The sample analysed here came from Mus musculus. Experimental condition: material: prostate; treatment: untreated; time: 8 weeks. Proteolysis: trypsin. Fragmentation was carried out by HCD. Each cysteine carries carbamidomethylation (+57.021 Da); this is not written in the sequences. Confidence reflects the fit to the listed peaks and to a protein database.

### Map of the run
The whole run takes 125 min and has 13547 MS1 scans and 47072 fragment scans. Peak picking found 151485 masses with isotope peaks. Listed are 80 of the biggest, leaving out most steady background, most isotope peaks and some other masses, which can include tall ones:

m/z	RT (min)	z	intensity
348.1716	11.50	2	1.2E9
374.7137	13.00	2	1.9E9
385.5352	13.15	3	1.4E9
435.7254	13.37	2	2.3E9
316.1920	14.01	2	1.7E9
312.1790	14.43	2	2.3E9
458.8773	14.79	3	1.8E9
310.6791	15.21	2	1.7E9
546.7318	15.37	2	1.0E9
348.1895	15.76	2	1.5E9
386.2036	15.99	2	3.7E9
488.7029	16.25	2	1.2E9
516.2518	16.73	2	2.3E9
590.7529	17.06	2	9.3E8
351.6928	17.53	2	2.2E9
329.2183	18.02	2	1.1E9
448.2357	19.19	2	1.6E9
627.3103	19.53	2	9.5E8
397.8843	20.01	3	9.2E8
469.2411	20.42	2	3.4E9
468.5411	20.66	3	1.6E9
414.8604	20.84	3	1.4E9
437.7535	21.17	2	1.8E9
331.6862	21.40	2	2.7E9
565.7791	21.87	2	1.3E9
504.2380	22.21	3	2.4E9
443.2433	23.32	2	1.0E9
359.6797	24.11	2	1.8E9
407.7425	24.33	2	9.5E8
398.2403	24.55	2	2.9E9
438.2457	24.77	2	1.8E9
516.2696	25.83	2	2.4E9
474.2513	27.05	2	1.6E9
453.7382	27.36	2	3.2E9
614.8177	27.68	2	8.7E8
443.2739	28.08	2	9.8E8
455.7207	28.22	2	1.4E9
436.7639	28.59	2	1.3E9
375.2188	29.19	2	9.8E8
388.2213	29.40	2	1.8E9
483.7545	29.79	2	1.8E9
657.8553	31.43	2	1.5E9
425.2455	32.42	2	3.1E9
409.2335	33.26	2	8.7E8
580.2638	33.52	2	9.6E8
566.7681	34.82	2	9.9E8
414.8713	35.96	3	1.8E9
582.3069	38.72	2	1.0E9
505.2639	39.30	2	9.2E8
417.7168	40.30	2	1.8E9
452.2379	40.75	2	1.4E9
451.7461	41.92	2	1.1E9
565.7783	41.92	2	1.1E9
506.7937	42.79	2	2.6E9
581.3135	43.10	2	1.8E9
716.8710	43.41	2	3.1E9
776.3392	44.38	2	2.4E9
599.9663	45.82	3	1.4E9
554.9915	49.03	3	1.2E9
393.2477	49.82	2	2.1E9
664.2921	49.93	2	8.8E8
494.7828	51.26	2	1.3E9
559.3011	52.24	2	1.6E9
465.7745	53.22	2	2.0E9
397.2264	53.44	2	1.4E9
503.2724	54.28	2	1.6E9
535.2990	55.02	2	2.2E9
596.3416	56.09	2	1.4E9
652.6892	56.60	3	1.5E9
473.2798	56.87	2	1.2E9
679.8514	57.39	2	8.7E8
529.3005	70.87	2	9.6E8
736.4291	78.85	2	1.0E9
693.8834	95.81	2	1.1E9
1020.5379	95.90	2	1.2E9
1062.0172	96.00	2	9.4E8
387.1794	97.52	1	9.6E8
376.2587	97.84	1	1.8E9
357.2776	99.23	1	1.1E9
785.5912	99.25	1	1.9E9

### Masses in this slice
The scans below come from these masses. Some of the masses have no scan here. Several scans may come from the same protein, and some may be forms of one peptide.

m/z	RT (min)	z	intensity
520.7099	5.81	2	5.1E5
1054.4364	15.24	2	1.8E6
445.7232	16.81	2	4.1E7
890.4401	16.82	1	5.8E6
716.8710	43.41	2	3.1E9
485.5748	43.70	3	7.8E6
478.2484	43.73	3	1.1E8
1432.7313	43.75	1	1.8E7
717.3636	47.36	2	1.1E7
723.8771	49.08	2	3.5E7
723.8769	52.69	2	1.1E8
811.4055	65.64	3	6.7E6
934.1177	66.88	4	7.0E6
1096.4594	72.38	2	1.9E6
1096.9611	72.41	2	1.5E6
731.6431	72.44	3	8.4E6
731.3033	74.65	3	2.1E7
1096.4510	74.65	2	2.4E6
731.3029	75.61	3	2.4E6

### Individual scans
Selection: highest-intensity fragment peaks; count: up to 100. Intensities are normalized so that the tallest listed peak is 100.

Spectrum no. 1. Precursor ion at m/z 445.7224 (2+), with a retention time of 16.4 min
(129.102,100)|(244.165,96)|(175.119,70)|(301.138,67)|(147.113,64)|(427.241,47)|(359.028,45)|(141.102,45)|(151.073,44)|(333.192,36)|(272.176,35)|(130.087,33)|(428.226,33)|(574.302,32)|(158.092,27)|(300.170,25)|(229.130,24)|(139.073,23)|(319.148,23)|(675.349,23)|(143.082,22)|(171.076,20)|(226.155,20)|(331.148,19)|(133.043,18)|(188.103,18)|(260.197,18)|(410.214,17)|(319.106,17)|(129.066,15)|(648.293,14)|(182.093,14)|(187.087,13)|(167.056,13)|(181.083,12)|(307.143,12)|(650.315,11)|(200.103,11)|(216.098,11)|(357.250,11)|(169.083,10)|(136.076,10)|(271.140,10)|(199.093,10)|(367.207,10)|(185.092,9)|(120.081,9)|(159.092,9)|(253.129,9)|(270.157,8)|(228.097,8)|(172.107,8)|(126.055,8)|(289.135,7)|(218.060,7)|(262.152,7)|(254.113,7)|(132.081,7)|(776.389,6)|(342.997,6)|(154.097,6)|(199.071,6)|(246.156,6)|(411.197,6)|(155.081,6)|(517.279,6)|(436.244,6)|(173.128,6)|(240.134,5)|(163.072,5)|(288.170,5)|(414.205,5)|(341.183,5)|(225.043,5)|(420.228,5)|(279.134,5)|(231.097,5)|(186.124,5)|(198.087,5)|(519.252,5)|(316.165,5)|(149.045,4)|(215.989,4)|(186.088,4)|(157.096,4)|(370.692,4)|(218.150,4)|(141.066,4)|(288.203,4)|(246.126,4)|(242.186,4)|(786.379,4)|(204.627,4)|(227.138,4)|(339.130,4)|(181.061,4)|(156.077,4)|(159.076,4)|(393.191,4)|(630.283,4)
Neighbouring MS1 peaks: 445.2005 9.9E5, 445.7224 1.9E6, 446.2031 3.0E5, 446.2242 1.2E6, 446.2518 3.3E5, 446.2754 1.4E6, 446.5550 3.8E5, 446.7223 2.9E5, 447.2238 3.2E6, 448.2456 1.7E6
What each peak is:
129.102 → y1-H2O
244.165 → y2
147.113 → y1
130.087 → y1-NH3
574.302 → y5
675.349 → y6
226.155 → y2-H2O
133.043 → immonium C(cam)
188.103 → a2
319.106 → TGC internal
216.098 → b2
357.250 → y3
199.071 → b2-NH3
517.279 → y4
198.087 → b2-H2O
227.138 → y2-NH3
Suggested sequence: NTTGCLPK [almost certain]
From: Mucin-2 (Fcgbpl1, E9PVG8)

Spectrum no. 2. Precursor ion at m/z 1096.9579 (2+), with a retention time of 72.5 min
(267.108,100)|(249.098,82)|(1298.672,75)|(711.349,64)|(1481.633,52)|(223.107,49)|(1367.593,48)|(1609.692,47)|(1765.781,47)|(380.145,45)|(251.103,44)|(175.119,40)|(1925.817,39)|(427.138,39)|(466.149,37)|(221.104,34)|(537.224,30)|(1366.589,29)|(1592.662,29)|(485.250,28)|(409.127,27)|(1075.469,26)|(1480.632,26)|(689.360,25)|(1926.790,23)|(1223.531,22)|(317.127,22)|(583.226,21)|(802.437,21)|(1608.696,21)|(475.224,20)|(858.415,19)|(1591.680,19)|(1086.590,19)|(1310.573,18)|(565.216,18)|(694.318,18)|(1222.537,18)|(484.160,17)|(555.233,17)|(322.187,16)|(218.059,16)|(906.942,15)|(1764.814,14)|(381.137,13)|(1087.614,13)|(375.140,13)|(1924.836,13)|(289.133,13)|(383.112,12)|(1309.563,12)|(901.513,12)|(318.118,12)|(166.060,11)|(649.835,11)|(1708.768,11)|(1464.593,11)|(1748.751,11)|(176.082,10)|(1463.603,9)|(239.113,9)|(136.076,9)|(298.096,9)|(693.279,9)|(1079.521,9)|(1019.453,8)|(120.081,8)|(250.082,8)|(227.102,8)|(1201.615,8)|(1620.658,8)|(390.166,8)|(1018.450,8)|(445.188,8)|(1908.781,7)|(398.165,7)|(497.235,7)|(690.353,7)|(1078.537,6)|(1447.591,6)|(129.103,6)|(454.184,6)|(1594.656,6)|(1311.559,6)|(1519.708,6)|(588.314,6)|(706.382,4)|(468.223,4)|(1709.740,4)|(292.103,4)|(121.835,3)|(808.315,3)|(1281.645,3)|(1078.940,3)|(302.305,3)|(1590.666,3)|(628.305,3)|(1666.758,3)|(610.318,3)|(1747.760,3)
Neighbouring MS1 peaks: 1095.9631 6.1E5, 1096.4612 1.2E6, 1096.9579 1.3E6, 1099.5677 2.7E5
What each peak is:
267.108 → b2
249.098 → b2-H2O
711.349 → y5
1481.633 → y12
1367.593 → y11 isotope
1609.692 → y13
1765.781 → y15
175.119 → y1
1925.817 → y16
427.138 → b3
466.149 → b4-H2O
1366.589 → y11
1592.662 → y13-NH3
485.250 → y3
409.127 → b3-H2O
1075.469 → y8
1223.531 → y9 isotope
317.127 → CGV internal
583.226 → b5
858.415 → y6
1591.680 → y13-H2O
1310.573 → y10 isotope
565.216 → b5-H2O
694.318 → y5-NH3
1222.537 → y9
484.160 → b4
555.233 → a5
322.187 → y2
218.059 → CG internal
1309.563 → y10
1708.768 → y14
1464.593 → y12-NH3
1748.751 → y15-NH3
1463.603 → y12-H2O
239.113 → a2
136.076 → immonium Y
298.096 → HC internal
693.279 → b6-H2O
1019.453 → y7 isotope
120.081 → immonium F
227.102 → PE internal
390.166 → PEY internal
1018.450 → y7
445.188 → CGVQ internal
1908.781 → y16-NH3
454.184 → HCGV internal
468.223 → y3-NH3
808.315 → b7-H2O
1747.760 → y15-H2O
Suggested sequence: EHCGVQN[+0.9840]GSFGCFPEYFR at M+1 [highly likely]
From: Mucin-2 (Fcgbpl1, E9PVG8)

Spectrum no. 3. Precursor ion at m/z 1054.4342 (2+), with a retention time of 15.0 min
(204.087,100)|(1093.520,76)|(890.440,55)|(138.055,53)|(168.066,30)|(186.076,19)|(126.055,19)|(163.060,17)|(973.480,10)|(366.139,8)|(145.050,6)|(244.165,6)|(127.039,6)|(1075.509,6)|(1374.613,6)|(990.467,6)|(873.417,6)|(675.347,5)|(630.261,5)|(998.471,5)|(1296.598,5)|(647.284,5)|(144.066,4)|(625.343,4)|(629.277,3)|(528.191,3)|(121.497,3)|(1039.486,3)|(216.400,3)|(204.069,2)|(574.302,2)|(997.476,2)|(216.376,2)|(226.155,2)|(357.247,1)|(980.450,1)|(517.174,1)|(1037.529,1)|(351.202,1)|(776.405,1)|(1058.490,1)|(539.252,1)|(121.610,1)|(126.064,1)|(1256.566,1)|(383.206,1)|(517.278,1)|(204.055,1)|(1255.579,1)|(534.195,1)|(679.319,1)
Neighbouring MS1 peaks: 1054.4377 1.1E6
What each peak is:
204.087 → HexNAc
1093.520 → Y1
890.440 → Y0
138.055 → HexNAc fragment
168.066 → HexNAc-2H2O
186.076 → HexNAc-H2O
366.139 → HexHexNAc
244.165 → y2
675.347 → y6
630.261 → b6-NH3
1296.598 → Y2
647.284 → b6
144.066 → HexNAc fragment
629.277 → b6-H2O
528.191 → Hex2HexNAc
574.302 → y5
226.155 → y2-H2O
357.247 → y3
517.174 → b5-NH3
776.405 → y7
517.278 → y4
534.195 → b5
Suggested sequence: N[+1216.4229]TTGCLPK at M+1 [highly likely]
From: Mucin-2 (Fcgbpl1, E9PVG8)

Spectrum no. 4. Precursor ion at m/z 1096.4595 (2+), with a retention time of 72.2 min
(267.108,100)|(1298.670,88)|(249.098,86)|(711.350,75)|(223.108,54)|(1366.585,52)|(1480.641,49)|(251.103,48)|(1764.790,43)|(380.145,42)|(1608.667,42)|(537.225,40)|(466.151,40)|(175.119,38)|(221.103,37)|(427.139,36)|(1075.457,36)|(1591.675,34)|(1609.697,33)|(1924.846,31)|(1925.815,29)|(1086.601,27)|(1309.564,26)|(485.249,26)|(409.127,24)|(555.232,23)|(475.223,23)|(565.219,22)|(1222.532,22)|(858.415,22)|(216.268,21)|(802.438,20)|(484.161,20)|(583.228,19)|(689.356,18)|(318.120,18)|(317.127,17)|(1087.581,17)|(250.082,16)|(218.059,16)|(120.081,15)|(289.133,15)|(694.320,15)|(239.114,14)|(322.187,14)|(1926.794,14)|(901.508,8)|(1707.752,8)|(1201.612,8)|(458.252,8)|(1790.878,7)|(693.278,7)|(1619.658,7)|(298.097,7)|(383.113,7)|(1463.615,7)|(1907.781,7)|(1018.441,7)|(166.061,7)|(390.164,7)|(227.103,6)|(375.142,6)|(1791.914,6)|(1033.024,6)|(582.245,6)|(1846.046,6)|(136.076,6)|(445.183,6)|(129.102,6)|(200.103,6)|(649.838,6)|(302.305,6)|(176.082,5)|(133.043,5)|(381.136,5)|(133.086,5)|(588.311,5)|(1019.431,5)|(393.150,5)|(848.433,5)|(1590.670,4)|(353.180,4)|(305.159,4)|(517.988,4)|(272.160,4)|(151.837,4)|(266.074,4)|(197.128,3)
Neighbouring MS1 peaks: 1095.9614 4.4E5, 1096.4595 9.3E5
What each peak is:
267.108 → b2
249.098 → b2-H2O
711.350 → y5
1366.585 → y11
1480.641 → y12
1764.790 → y15
1608.667 → y13
466.151 → b4-H2O
175.119 → y1
427.139 → b3
1075.457 → y8
1591.675 → y13-NH3
1309.564 → y10
485.249 → y3
409.127 → b3-H2O
555.232 → a5
565.219 → b5-H2O
1222.532 → y9
858.415 → y6
484.161 → b4
583.228 → b5
317.127 → CGV internal
218.059 → CG internal
120.081 → immonium F
694.320 → y5-NH3
239.114 → a2
322.187 → y2
1707.752 → y14
693.278 → b6-H2O
298.097 → HC internal
1463.615 → y12-NH3
1907.781 → y16-NH3
1018.441 → y7
390.164 → PEY internal
227.103 → PE internal
136.076 → immonium Y
445.183 → CGVQ internal
133.043 → immonium C(cam)
1590.670 → y13-H2O
305.159 → y2-NH3
Suggested sequence: EHCGVQNGSFGCFPEYFR at M+1 [almost certain]
From: Mucin-2 (Fcgbpl1, E9PVG8)

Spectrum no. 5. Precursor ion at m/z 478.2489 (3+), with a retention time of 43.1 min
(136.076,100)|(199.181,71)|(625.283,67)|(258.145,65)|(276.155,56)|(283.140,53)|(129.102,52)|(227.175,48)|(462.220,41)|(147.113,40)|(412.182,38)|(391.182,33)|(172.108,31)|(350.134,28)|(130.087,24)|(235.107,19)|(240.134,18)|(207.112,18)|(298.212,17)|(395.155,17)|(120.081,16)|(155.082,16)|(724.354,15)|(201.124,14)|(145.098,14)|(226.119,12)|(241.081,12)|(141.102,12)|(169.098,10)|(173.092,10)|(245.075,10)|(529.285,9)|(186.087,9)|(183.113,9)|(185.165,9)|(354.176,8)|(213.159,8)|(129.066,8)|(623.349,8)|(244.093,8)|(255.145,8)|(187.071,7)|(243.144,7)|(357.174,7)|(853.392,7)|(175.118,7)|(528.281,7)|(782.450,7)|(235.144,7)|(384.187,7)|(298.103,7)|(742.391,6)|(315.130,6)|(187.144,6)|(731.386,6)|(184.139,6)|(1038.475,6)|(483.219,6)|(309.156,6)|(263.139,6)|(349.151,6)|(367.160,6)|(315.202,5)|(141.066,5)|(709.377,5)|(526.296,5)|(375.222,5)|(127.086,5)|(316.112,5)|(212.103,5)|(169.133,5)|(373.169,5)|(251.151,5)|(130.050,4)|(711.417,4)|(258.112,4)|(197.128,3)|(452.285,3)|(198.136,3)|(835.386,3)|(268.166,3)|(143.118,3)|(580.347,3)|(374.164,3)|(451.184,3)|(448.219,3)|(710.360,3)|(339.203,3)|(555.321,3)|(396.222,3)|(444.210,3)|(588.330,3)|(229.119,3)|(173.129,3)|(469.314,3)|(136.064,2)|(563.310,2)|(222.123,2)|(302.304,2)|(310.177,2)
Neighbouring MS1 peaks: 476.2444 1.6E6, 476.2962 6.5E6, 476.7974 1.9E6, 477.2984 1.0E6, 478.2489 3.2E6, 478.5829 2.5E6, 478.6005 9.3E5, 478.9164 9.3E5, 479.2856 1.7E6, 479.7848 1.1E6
What each peak is:
136.076 → immonium Y
199.181 → a2
625.283 → y5
258.145 → y2-H2O
276.155 → y2
283.140 → PGQ internal
129.102 → y1-H2O
227.175 → b2
462.220 → y4
147.113 → y1
412.182 → PGQE internal
391.182 → y3
350.134 → YAD internal
130.087 → y1-NH3
235.107 → YA internal
207.112 → YA-CO internal
298.212 → b3
155.082 → PG internal
724.354 → y6
201.124 → EV-CO internal
226.119 → APG internal
141.102 → AP-CO internal
169.098 → AP internal
245.075 → DE internal
186.087 → GQ internal
354.176 → APGQ internal
187.071 → AD internal
357.174 → QEV internal
853.392 → y7
235.144 → VY-CO internal
298.103 → ADE-H2O internal
315.130 → GQE internal
1038.475 → y9
263.139 → VY internal
127.086 → PG-CO internal
316.112 → ADE internal
373.169 → y3-H2O
452.285 → b5
835.386 → y7-H2O
580.347 → b6
339.203 → LAPG internal
444.210 → y4-H2O
229.119 → EV internal
Suggested sequence: LLAPGQEVYADEK [almost certain]
From: Mucin-2 (Fcgbpl1, E9PVG8)

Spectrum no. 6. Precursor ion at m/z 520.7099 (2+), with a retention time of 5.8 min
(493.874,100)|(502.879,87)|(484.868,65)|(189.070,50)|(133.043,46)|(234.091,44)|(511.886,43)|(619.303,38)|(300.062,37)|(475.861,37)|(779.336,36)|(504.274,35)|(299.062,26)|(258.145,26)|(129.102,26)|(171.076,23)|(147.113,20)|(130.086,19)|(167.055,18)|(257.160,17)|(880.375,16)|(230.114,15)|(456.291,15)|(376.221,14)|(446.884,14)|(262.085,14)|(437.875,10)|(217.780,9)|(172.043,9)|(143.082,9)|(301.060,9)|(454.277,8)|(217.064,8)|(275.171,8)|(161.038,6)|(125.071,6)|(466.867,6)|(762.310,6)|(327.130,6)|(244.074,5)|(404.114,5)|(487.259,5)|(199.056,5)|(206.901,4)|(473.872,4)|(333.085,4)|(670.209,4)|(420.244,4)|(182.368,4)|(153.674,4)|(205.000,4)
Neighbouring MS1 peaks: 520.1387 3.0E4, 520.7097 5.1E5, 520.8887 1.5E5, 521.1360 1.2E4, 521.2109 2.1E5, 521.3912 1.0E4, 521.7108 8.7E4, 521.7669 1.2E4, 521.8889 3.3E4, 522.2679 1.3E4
What each peak is:
133.043 → a1
234.091 → a2
619.303 → y6
779.336 → y7
504.274 → y5
258.145 → y2-NH3
129.102 → y1-H2O
147.113 → y1
130.086 → y1-NH3
257.160 → y2-H2O
880.375 → y8
230.114 → GAT internal
376.221 → y3
262.085 → b2
275.171 → y2
762.310 → y7-NH3
244.074 → b2-H2O
333.085 → CDG internal
Suggested sequence: CTCDGATQK [almost certain]
From: Mucin-2 (Fcgbpl1, E9PVG8)

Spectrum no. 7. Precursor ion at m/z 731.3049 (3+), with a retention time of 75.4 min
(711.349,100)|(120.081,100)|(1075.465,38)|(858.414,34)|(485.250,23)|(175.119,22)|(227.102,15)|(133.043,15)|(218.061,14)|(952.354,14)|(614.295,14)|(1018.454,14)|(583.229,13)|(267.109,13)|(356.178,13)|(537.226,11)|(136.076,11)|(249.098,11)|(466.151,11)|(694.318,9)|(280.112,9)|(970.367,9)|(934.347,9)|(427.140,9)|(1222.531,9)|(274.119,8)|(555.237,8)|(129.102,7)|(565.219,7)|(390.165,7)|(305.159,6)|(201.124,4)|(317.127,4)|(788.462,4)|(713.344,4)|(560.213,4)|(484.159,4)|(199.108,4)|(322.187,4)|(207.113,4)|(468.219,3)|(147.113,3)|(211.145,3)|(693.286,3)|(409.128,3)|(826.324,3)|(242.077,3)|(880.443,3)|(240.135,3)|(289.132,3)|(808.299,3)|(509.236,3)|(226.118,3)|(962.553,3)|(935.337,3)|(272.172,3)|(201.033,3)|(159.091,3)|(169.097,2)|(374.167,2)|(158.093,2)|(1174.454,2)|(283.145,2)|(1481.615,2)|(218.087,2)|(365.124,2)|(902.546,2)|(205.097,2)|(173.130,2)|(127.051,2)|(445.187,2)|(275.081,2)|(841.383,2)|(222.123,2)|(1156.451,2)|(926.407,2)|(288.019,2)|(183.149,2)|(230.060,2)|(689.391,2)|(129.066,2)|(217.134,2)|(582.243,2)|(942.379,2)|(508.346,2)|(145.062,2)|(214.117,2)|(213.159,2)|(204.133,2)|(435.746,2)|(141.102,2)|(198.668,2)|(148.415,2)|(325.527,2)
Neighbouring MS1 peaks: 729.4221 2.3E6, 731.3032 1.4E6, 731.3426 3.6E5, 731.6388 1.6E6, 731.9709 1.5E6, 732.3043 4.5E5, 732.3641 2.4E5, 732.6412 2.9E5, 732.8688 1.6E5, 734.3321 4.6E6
What each peak is:
711.349 → y5
120.081 → immonium F
1075.465 → y8
858.414 → y6
485.250 → y3
175.119 → y1
227.102 → PE internal
133.043 → immonium C(cam)
218.061 → CG internal
952.354 → b9-H2O
614.295 → y4
1018.454 → y7
583.229 → b5
267.109 → b2
356.178 → y5++
136.076 → immonium Y
249.098 → b2-H2O
466.151 → b4-H2O
694.318 → y5-NH3
970.367 → b9
427.140 → b3
1222.531 → y9
555.237 → a5
565.219 → b5-H2O
390.165 → PEY internal
305.159 → y2-NH3
317.127 → CGV internal
484.159 → b4
199.108 → PE-CO internal
322.187 → y2
468.219 → y3-NH3
409.128 → b3-H2O
808.299 → b7-H2O
158.093 → y1-NH3
1174.454 → b11
1481.615 → y12
205.097 → FG internal
127.051 → GS-H2O internal
445.187 → CGVQ internal
841.383 → y6-NH3
1156.451 → b11-H2O
942.379 → a9
145.062 → GS internal
Suggested sequence: EHCGVQN[+0.9840]GSFGCFPEYFR [almost certain]
From: Mucin-2 (Fcgbpl1, E9PVG8)

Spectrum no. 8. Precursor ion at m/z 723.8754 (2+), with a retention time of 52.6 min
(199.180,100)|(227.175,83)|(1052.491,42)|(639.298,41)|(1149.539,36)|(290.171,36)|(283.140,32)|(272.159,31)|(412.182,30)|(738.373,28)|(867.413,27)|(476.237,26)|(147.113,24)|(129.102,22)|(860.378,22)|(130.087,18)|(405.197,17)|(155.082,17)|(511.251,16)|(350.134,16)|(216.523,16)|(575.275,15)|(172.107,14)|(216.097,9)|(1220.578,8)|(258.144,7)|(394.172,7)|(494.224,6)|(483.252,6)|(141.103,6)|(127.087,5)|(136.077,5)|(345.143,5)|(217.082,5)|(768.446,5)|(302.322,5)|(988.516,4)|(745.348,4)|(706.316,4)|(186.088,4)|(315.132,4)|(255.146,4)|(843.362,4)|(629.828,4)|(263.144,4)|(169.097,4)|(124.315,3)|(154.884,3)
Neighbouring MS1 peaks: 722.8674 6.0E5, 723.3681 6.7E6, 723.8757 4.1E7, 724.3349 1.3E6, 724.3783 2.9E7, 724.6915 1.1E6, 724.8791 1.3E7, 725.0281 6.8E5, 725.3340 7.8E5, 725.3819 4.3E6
Compared with scan 5, this peptide measures about 14.01 Da heavier. The peaks in common include scan 5's b2 and y1. Moved by the same mass: that scan's y2 to 290.171, y3 to 405.197, y4 to 476.237, y5 to 639.298, y6 to 738.373.
What each peak is:
199.180 → a2
227.175 → b2
1052.491 → y9
639.298 → y5
1149.539 → y10
290.171 → y2
283.140 → PGQ internal
272.159 → y2-H2O
412.182 → PGQE internal
738.373 → y6
867.413 → y7
476.237 → y4
147.113 → y1
129.102 → y1-H2O
130.087 → y1-NH3
405.197 → y3
155.082 → PG internal
511.251 → PGQEV internal
350.134 → YAD internal
575.275 → y10++
1220.578 → y11
141.103 → AP-CO internal
127.087 → PG-CO internal
136.077 → immonium Y
186.088 → GQ internal
315.132 → GQE internal
169.097 → AP internal
Suggested sequence: LLAPGQEVYADE[+14.0157]K [highly likely]
From: Mucin-2 (Fcgbpl1, E9PVG8)

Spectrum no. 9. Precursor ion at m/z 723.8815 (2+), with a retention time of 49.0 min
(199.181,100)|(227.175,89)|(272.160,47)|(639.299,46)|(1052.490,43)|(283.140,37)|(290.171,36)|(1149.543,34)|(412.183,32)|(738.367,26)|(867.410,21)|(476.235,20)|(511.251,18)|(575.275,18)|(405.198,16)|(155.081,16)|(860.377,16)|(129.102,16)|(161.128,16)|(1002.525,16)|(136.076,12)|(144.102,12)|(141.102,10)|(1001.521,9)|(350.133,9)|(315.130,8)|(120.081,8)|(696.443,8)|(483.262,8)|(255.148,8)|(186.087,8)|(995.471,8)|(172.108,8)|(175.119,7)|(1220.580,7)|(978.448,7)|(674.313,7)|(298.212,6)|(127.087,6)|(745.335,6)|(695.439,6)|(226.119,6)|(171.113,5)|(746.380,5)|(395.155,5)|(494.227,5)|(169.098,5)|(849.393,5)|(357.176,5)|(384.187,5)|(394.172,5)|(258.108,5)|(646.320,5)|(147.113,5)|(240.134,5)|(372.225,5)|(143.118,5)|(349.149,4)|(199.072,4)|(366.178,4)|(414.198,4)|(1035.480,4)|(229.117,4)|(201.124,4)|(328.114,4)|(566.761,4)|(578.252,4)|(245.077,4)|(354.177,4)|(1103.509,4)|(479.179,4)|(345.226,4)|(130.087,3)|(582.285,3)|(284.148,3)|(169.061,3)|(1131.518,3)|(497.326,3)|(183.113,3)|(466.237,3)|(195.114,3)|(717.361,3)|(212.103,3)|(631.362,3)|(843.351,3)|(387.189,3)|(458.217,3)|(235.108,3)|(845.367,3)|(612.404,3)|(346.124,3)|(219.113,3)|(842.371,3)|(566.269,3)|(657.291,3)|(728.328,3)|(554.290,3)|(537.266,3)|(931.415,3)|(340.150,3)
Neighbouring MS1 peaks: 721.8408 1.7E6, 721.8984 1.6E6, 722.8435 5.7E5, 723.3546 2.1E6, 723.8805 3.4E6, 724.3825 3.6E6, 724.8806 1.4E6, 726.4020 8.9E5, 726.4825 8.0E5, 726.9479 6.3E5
The same precursor as scan 8, but 4 min earlier. The peaks in common include that scan's y4, y5, y6, y7, y9, y10, y10++ and y11.
What each peak is:
199.181 → a2
227.175 → b2
272.160 → y2-H2O
639.299 → y5
1052.490 → y9
283.140 → PGQ internal
290.171 → y2
1149.543 → y10
412.183 → PGQE internal
738.367 → y6
867.410 → y7
476.235 → y4
511.251 → PGQEV internal
575.275 → y10++
405.198 → y3
155.081 → PG internal
129.102 → y1-H2O
136.076 → immonium Y
141.102 → AP-CO internal
350.133 → YAD internal
315.130 → GQE internal
186.087 → GQ internal
995.471 → y8
1220.580 → y11
978.448 → y8-NH3
674.313 → PGQEVY internal
298.212 → b3
127.087 → PG-CO internal
226.119 → APG internal
169.098 → AP internal
849.393 → y7-H2O
357.176 → QEV internal
258.108 → QE internal
147.113 → y1
414.198 → GQEV internal
229.117 → EV internal
201.124 → EV-CO internal
566.761 → y10-NH3++
354.177 → APGQ internal
130.087 → y1-NH3
387.189 → y3-H2O
235.108 → YA internal
566.269 → y10-H2O++
Suggested sequence: LLAPGQEVYADE[+14.0157]K [highly likely]
From: Mucin-2 (Fcgbpl1, E9PVG8)

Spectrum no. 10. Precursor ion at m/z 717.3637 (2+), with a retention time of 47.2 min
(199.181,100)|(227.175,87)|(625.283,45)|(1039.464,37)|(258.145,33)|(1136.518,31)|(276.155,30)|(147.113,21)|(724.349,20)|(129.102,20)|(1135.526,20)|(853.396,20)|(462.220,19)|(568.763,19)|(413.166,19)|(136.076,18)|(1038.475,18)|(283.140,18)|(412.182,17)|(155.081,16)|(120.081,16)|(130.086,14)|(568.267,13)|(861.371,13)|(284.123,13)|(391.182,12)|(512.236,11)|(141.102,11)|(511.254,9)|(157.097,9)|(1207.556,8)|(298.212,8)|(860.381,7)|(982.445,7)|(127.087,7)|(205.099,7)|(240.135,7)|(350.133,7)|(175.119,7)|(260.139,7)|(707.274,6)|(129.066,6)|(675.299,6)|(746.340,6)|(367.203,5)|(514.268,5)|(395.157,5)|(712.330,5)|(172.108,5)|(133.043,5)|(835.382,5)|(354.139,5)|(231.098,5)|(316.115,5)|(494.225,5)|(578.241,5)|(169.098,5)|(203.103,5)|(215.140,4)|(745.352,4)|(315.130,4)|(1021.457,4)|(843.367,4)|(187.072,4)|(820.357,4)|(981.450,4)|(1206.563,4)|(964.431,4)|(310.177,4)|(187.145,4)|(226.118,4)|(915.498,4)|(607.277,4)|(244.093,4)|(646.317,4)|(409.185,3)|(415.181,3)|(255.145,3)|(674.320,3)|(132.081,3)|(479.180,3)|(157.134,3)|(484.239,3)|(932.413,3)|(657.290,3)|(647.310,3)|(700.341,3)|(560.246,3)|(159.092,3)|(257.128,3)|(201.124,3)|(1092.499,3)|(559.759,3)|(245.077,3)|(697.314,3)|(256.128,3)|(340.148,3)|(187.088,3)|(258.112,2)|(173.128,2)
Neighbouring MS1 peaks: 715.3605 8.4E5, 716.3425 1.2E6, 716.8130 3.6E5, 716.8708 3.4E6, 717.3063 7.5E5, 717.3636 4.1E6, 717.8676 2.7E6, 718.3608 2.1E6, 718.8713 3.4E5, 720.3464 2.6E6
What each peak is:
199.181 → a2
227.175 → b2
625.283 → y5
258.145 → y2-H2O
276.155 → y2
147.113 → y1
724.349 → y6
129.102 → y1-H2O
1135.526 → y10
853.396 → y7
462.220 → y4
136.076 → immonium Y
1038.475 → y9
283.140 → PGQ internal
412.182 → PGQE internal
155.081 → PG internal
130.086 → y1-NH3
568.267 → y10++
391.182 → y3
141.102 → AP-CO internal
511.254 → PGQEV internal
1207.556 → y11 isotope
298.212 → b3
127.087 → PG-CO internal
350.133 → YAD internal
835.382 → y7-H2O
316.115 → ADE internal
169.098 → AP internal
315.130 → GQE internal
187.072 → AD internal
981.450 → y8
1206.563 → y11
964.431 → y8-NH3
226.118 → APG internal
607.277 → y5-H2O
479.180 → YADE internal
559.759 → y10-NH3++
245.077 → DE internal
Suggested sequence: LLAPGQEVYADEK at M+1 [more likely than not] / LLAPGQ[+0.9840]EVYADEK [less likely]
Deamidation and a 13C precursor both add about 1 Da.
From: Mucin-2 (Fcgbpl1, E9PVG8)

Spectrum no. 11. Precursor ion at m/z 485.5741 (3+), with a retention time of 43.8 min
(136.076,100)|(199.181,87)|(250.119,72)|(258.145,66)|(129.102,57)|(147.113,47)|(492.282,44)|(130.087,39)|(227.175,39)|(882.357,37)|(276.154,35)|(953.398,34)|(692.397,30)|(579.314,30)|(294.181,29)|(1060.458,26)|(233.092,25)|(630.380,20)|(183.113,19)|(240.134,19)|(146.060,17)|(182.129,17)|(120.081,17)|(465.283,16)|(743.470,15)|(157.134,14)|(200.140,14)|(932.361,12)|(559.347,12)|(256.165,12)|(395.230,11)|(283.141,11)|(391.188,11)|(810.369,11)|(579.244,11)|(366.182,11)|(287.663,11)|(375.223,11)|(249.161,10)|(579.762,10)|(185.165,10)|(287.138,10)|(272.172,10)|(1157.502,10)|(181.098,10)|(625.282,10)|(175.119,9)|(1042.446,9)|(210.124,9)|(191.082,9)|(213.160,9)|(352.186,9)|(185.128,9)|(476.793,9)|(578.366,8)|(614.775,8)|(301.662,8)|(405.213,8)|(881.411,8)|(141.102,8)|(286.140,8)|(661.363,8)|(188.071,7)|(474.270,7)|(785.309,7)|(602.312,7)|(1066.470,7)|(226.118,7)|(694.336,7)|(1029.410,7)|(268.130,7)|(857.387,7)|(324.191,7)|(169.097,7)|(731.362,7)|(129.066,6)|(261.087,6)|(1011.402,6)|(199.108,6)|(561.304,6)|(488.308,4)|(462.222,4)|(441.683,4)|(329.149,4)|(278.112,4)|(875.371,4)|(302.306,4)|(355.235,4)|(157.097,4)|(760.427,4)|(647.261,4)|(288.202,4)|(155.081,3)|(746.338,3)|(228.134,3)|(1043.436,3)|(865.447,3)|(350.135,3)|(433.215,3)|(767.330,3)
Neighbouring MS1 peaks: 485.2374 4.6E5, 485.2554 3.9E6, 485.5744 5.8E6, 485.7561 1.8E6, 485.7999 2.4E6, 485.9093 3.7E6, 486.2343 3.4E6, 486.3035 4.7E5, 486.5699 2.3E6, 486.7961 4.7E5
Relative to scan 5, this peptide measures about 21.98 Da heavier. Shared peaks include scan 5's b2, y1, y2, y3, y4 and y5. Moved by the same mass: scan 5's y7 to 875.371, y9 to 1060.458.
What each peak is:
136.076 → immonium Y
199.181 → a2
258.145 → y2-H2O
129.102 → y1-H2O
147.113 → y1
130.087 → y1-NH3
227.175 → b2
276.154 → y2
1060.458 → y9
283.141 → PGQ internal
391.188 → y3
1157.502 → y10
625.282 → y5
1042.446 → y9-H2O
614.775 → y11++
226.118 → APG internal
731.362 → b7
462.222 → y4
875.371 → y7
1043.436 → y9-NH3
350.135 → YAD internal
Suggested sequence: LLAPGQEVYADEK with a sodium ion in place of a proton (+21.982 Da) (unlocalised) [highly likely]
From: Mucin-2 (Fcgbpl1, E9PVG8)

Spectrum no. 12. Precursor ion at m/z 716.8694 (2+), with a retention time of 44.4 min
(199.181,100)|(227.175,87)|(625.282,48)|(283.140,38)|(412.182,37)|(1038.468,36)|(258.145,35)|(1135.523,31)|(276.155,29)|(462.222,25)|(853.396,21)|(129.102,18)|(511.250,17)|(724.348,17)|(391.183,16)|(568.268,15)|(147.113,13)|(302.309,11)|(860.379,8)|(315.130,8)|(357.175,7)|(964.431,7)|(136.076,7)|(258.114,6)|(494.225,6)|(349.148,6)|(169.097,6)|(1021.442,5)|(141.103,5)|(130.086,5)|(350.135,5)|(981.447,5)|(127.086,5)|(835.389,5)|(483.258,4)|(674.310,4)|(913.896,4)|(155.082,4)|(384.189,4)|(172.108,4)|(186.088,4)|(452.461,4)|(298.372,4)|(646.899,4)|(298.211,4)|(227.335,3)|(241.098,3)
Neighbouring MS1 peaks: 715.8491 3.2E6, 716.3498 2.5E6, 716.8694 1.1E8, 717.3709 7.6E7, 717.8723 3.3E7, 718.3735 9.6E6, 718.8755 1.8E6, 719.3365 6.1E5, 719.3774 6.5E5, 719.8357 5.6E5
Same neutral mass as scan 5, in a different charge state. Shared peaks include scan 5's y1, y2, y3, y4, y5, y6, y7 and y9.
What each peak is:
199.181 → a2
227.175 → b2
625.282 → y5
283.140 → PGQ internal
412.182 → PGQE internal
1038.468 → y9
258.145 → y2-H2O
1135.523 → y10
276.155 → y2
462.222 → y4
853.396 → y7
129.102 → y1-H2O
511.250 → PGQEV internal
724.348 → y6
391.183 → y3
568.268 → y10++
147.113 → y1
315.130 → GQE internal
357.175 → QEV internal
964.431 → y8-NH3
136.076 → immonium Y
169.097 → AP internal
1021.442 → y9-NH3
141.103 → AP-CO internal
130.086 → y1-NH3
350.135 → YAD internal
981.447 → y8
127.086 → PG-CO internal
835.389 → y7-H2O
674.310 → PGQEVY internal
155.082 → PG internal
186.088 → GQ internal
298.211 → b3
Suggested sequence: LLAPGQEVYADEK [almost certain]
From: Mucin-2 (Fcgbpl1, E9PVG8)

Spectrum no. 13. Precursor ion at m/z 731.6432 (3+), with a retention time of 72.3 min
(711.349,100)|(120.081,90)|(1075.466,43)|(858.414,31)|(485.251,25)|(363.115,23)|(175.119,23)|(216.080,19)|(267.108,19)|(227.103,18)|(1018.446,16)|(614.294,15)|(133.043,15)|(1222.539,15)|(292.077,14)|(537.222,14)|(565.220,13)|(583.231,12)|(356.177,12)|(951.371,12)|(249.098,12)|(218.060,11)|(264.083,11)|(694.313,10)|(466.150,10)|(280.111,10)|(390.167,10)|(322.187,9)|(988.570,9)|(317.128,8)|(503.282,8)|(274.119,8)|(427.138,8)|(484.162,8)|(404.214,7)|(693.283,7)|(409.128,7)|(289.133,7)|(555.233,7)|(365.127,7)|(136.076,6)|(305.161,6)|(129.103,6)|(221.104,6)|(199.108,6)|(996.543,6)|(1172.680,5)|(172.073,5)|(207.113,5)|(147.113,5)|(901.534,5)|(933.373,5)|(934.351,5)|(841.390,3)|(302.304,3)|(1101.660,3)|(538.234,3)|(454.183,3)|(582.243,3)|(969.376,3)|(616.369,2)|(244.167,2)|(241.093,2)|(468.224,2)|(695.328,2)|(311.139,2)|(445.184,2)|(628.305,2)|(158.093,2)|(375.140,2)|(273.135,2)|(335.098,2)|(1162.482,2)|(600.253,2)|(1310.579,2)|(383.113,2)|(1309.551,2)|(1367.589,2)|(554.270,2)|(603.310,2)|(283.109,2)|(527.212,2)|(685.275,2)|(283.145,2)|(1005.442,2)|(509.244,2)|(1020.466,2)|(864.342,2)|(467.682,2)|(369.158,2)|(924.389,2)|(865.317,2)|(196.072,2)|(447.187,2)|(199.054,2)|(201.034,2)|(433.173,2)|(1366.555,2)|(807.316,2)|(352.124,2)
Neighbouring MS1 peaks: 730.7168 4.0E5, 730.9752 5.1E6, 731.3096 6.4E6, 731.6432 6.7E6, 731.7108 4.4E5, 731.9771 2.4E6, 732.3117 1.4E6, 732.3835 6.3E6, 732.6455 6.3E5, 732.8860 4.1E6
What each peak is:
711.349 → y5
120.081 → immonium F
1075.466 → y8
858.414 → y6
485.251 → y3
175.119 → y1
267.108 → b2
227.103 → PE internal
1018.446 → y7
614.294 → y4
133.043 → immonium C(cam)
1222.539 → y9
565.220 → b5-H2O
583.231 → b5
356.177 → y5++
951.371 → b9-H2O
249.098 → b2-H2O
218.060 → CG internal
694.313 → y5-NH3
466.150 → b4-H2O
390.167 → PEY internal
322.187 → y2
317.128 → CGV internal
427.138 → b3
484.162 → b4
693.283 → b6-H2O
409.128 → b3-H2O
555.233 → a5
365.127 → FGC internal
136.076 → immonium Y
305.161 → y2-NH3
199.108 → PE-CO internal
172.073 → NG internal
841.390 → y6-NH3
538.234 → y8++
454.183 → HCGV internal
969.376 → b9
468.224 → y3-NH3
311.139 → YF internal
445.184 → CGVQ internal
158.093 → y1-NH3
1309.551 → y10
283.109 → b5-H2O++
283.145 → YF-CO internal
864.342 → b8-H2O
865.317 → b8-NH3
433.173 → b8-NH3++
807.316 → b7-H2O
Suggested sequence: EHCGVQNGSFGCFPEYFR at M+2 [almost certain]
From: Mucin-2 (Fcgbpl1, E9PVG8)

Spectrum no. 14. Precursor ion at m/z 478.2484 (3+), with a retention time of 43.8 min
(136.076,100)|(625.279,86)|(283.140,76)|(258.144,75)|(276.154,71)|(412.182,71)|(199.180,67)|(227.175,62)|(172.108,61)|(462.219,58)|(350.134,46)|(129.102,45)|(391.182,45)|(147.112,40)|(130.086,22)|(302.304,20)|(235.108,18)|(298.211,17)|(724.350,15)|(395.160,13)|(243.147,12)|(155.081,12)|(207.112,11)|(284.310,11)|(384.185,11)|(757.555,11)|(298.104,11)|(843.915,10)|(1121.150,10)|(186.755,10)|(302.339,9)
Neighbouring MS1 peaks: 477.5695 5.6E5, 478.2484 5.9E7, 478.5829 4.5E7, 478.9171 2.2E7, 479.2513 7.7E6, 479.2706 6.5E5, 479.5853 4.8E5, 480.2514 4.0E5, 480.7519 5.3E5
Same neutral mass as scan 12, at another charge. Recurring here: scan 12's b2, b3, y1, y2, y3, y4, y5 and y6.
What each peak is:
136.076 → immonium Y
625.279 → y5
283.140 → PGQ internal
258.144 → y2-H2O
276.154 → y2
412.182 → PGQE internal
199.180 → a2
227.175 → b2
462.219 → y4
350.134 → YAD internal
129.102 → y1-H2O
391.182 → y3
147.112 → y1
130.086 → y1-NH3
235.108 → YA internal
298.211 → b3
724.350 → y6
155.081 → PG internal
207.112 → YA-CO internal
Suggested sequence: LLAPGQEVYADEK [almost certain]
From: Mucin-2 (Fcgbpl1, E9PVG8)

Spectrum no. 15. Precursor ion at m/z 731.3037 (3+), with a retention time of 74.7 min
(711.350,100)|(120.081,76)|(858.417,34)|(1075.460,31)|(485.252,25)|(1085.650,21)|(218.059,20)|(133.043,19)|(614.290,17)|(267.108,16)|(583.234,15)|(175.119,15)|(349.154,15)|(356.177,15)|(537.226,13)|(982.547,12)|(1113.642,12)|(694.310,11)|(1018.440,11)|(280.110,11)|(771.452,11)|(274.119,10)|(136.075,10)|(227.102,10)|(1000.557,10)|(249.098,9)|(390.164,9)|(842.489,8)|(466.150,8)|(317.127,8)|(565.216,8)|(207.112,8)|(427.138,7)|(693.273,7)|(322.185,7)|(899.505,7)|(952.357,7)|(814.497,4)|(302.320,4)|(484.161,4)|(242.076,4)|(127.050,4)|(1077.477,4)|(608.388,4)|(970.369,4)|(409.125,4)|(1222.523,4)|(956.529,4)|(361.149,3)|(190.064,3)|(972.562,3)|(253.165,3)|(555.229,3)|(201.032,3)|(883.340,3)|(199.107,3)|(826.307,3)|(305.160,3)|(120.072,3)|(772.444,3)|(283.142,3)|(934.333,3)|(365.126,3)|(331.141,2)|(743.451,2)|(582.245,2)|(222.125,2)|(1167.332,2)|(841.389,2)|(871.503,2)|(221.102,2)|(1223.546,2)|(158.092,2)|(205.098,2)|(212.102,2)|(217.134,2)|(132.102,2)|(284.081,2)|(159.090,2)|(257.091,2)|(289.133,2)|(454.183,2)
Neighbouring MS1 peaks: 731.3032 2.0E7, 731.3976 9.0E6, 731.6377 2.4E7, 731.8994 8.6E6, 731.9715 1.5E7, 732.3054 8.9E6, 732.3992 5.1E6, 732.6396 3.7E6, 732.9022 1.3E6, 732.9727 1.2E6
Same precursor as scan 7. The peaks in common include that scan's y3, y4, y5, y5++, y6, y7, y8 and y9.
What each peak is:
711.350 → y5
120.081 → immonium F
858.417 → y6
1075.460 → y8
485.252 → y3
218.059 → CG internal
133.043 → immonium C(cam)
614.290 → y4
267.108 → b2
583.234 → b5
175.119 → y1
356.177 → y5++
694.310 → y5-NH3
1018.440 → y7
136.075 → immonium Y
227.102 → PE internal
249.098 → b2-H2O
390.164 → PEY internal
466.150 → b4-H2O
317.127 → CGV internal
565.216 → b5-H2O
427.138 → b3
693.273 → b6-H2O
322.185 → y2
952.357 → b9-H2O
484.161 → b4
970.369 → b9
409.125 → b3-H2O
1222.523 → y9
190.064 → CG-CO internal
555.229 → a5
883.340 → b8
199.107 → PE-CO internal
826.307 → b7
305.160 → y2-NH3
365.126 → FGC internal
841.389 → y6-NH3
158.092 → y1-NH3
205.098 → FG internal
454.183 → HCGV internal
Suggested sequence: EHCGVQN[+0.9840]GSFGCFPEYFR [almost certain]
From: Mucin-2 (Fcgbpl1, E9PVG8)

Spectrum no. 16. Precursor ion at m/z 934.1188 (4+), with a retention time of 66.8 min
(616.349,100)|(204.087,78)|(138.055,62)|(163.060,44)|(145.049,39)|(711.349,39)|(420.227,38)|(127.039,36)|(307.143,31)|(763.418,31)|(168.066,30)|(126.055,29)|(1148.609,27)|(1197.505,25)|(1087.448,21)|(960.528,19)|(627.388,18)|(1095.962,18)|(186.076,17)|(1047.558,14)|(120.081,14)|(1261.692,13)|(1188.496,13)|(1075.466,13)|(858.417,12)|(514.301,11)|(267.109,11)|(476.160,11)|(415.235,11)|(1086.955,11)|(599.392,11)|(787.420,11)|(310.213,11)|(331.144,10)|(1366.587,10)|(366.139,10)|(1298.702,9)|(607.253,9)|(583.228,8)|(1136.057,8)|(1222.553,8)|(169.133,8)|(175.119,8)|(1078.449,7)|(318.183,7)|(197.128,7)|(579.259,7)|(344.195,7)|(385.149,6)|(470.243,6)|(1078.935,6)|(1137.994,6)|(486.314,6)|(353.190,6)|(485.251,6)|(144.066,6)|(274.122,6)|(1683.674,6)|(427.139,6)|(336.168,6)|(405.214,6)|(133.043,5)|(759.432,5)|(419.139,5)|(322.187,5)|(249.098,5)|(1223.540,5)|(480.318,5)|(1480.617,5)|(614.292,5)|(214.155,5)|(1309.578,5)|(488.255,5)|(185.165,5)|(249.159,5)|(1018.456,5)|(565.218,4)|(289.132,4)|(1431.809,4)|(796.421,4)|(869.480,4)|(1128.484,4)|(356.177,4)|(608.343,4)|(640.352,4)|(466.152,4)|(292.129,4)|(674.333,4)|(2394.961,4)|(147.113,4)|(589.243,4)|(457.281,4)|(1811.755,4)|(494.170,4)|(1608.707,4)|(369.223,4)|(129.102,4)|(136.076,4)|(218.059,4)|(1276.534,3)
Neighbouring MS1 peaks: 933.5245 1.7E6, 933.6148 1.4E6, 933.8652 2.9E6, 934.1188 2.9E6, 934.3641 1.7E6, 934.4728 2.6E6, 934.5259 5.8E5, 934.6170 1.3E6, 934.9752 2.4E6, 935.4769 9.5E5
What each peak is:
204.087 → HexNAc
138.055 → HexNAc fragment
711.349 → y5
168.066 → HexNAc-2H2O
1197.505 → Y1++
1095.962 → Y0++
186.076 → HexNAc-H2O
120.081 → immonium F
1075.466 → y8
858.417 → y6
267.109 → b2
1366.587 → y11
366.139 → HexHexNAc
583.228 → b5
175.119 → y1
485.251 → y3
144.066 → HexNAc fragment
427.139 → b3
133.043 → immonium C(cam)
322.187 → y2
249.098 → b2-H2O
1480.617 → y12
614.292 → y4
1309.578 → y10
1018.456 → y7
565.218 → b5-H2O
356.177 → y5++
466.152 → b4-H2O
292.129 → GSF internal
1608.707 → y13
136.076 → immonium Y
Suggested sequence: EHCGVQN[+1540.5285]GSFGCFPEYFR at M+2 [highly likely]
From: Mucin-2 (Fcgbpl1, E9PVG8)

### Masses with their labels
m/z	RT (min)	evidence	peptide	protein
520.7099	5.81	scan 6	CTCDGATQK	Fcgbpl1
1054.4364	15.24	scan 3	N[+1216.4229]TTGCLPK at M+1	Fcgbpl1
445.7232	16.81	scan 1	NTTGCLPK	Fcgbpl1
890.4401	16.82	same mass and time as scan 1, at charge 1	NTTGCLPK	Fcgbpl1
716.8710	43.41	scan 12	LLAPGQEVYADEK	Fcgbpl1
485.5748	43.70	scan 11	LLAPGQEVYADEK + a sodium ion in place of a proton (+21.982 Da) (site open)	Fcgbpl1
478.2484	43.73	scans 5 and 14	LLAPGQEVYADEK	Fcgbpl1
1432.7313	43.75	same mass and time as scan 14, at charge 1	LLAPGQEVYADEK	Fcgbpl1
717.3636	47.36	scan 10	LLAPGQEVYADEK at M+1 (uncertain)	Fcgbpl1
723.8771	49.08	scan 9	LLAPGQEVYADE[+14.0157]K	Fcgbpl1
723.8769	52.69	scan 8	LLAPGQEVYADE[+14.0157]K	Fcgbpl1
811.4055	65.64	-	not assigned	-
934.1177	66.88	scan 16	EHCGVQN[+1540.5285]GSFGCFPEYFR at M+2	Fcgbpl1
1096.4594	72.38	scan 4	EHCGVQNGSFGCFPEYFR at M+1	Fcgbpl1
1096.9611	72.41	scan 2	EHCGVQN[+0.9840]GSFGCFPEYFR at M+1	Fcgbpl1
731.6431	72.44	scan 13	EHCGVQNGSFGCFPEYFR at M+2	Fcgbpl1
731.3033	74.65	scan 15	EHCGVQN[+0.9840]GSFGCFPEYFR	Fcgbpl1
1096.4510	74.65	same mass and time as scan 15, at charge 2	EHCGVQN[+0.9840]GSFGCFPEYFR	Fcgbpl1
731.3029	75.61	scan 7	EHCGVQN[+0.9840]GSFGCFPEYFR	Fcgbpl1

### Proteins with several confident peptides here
- Scans 1, 2, 3, 4, 5, 6, 7, 8, 9, 10, 11, 12, 13, 14, 15 and 16: 4 peptides of Mucin-2 (Fcgbpl1, E9PVG8). These scans cover residues 391-403, 408-416 and 421-446 of its 2581 residues.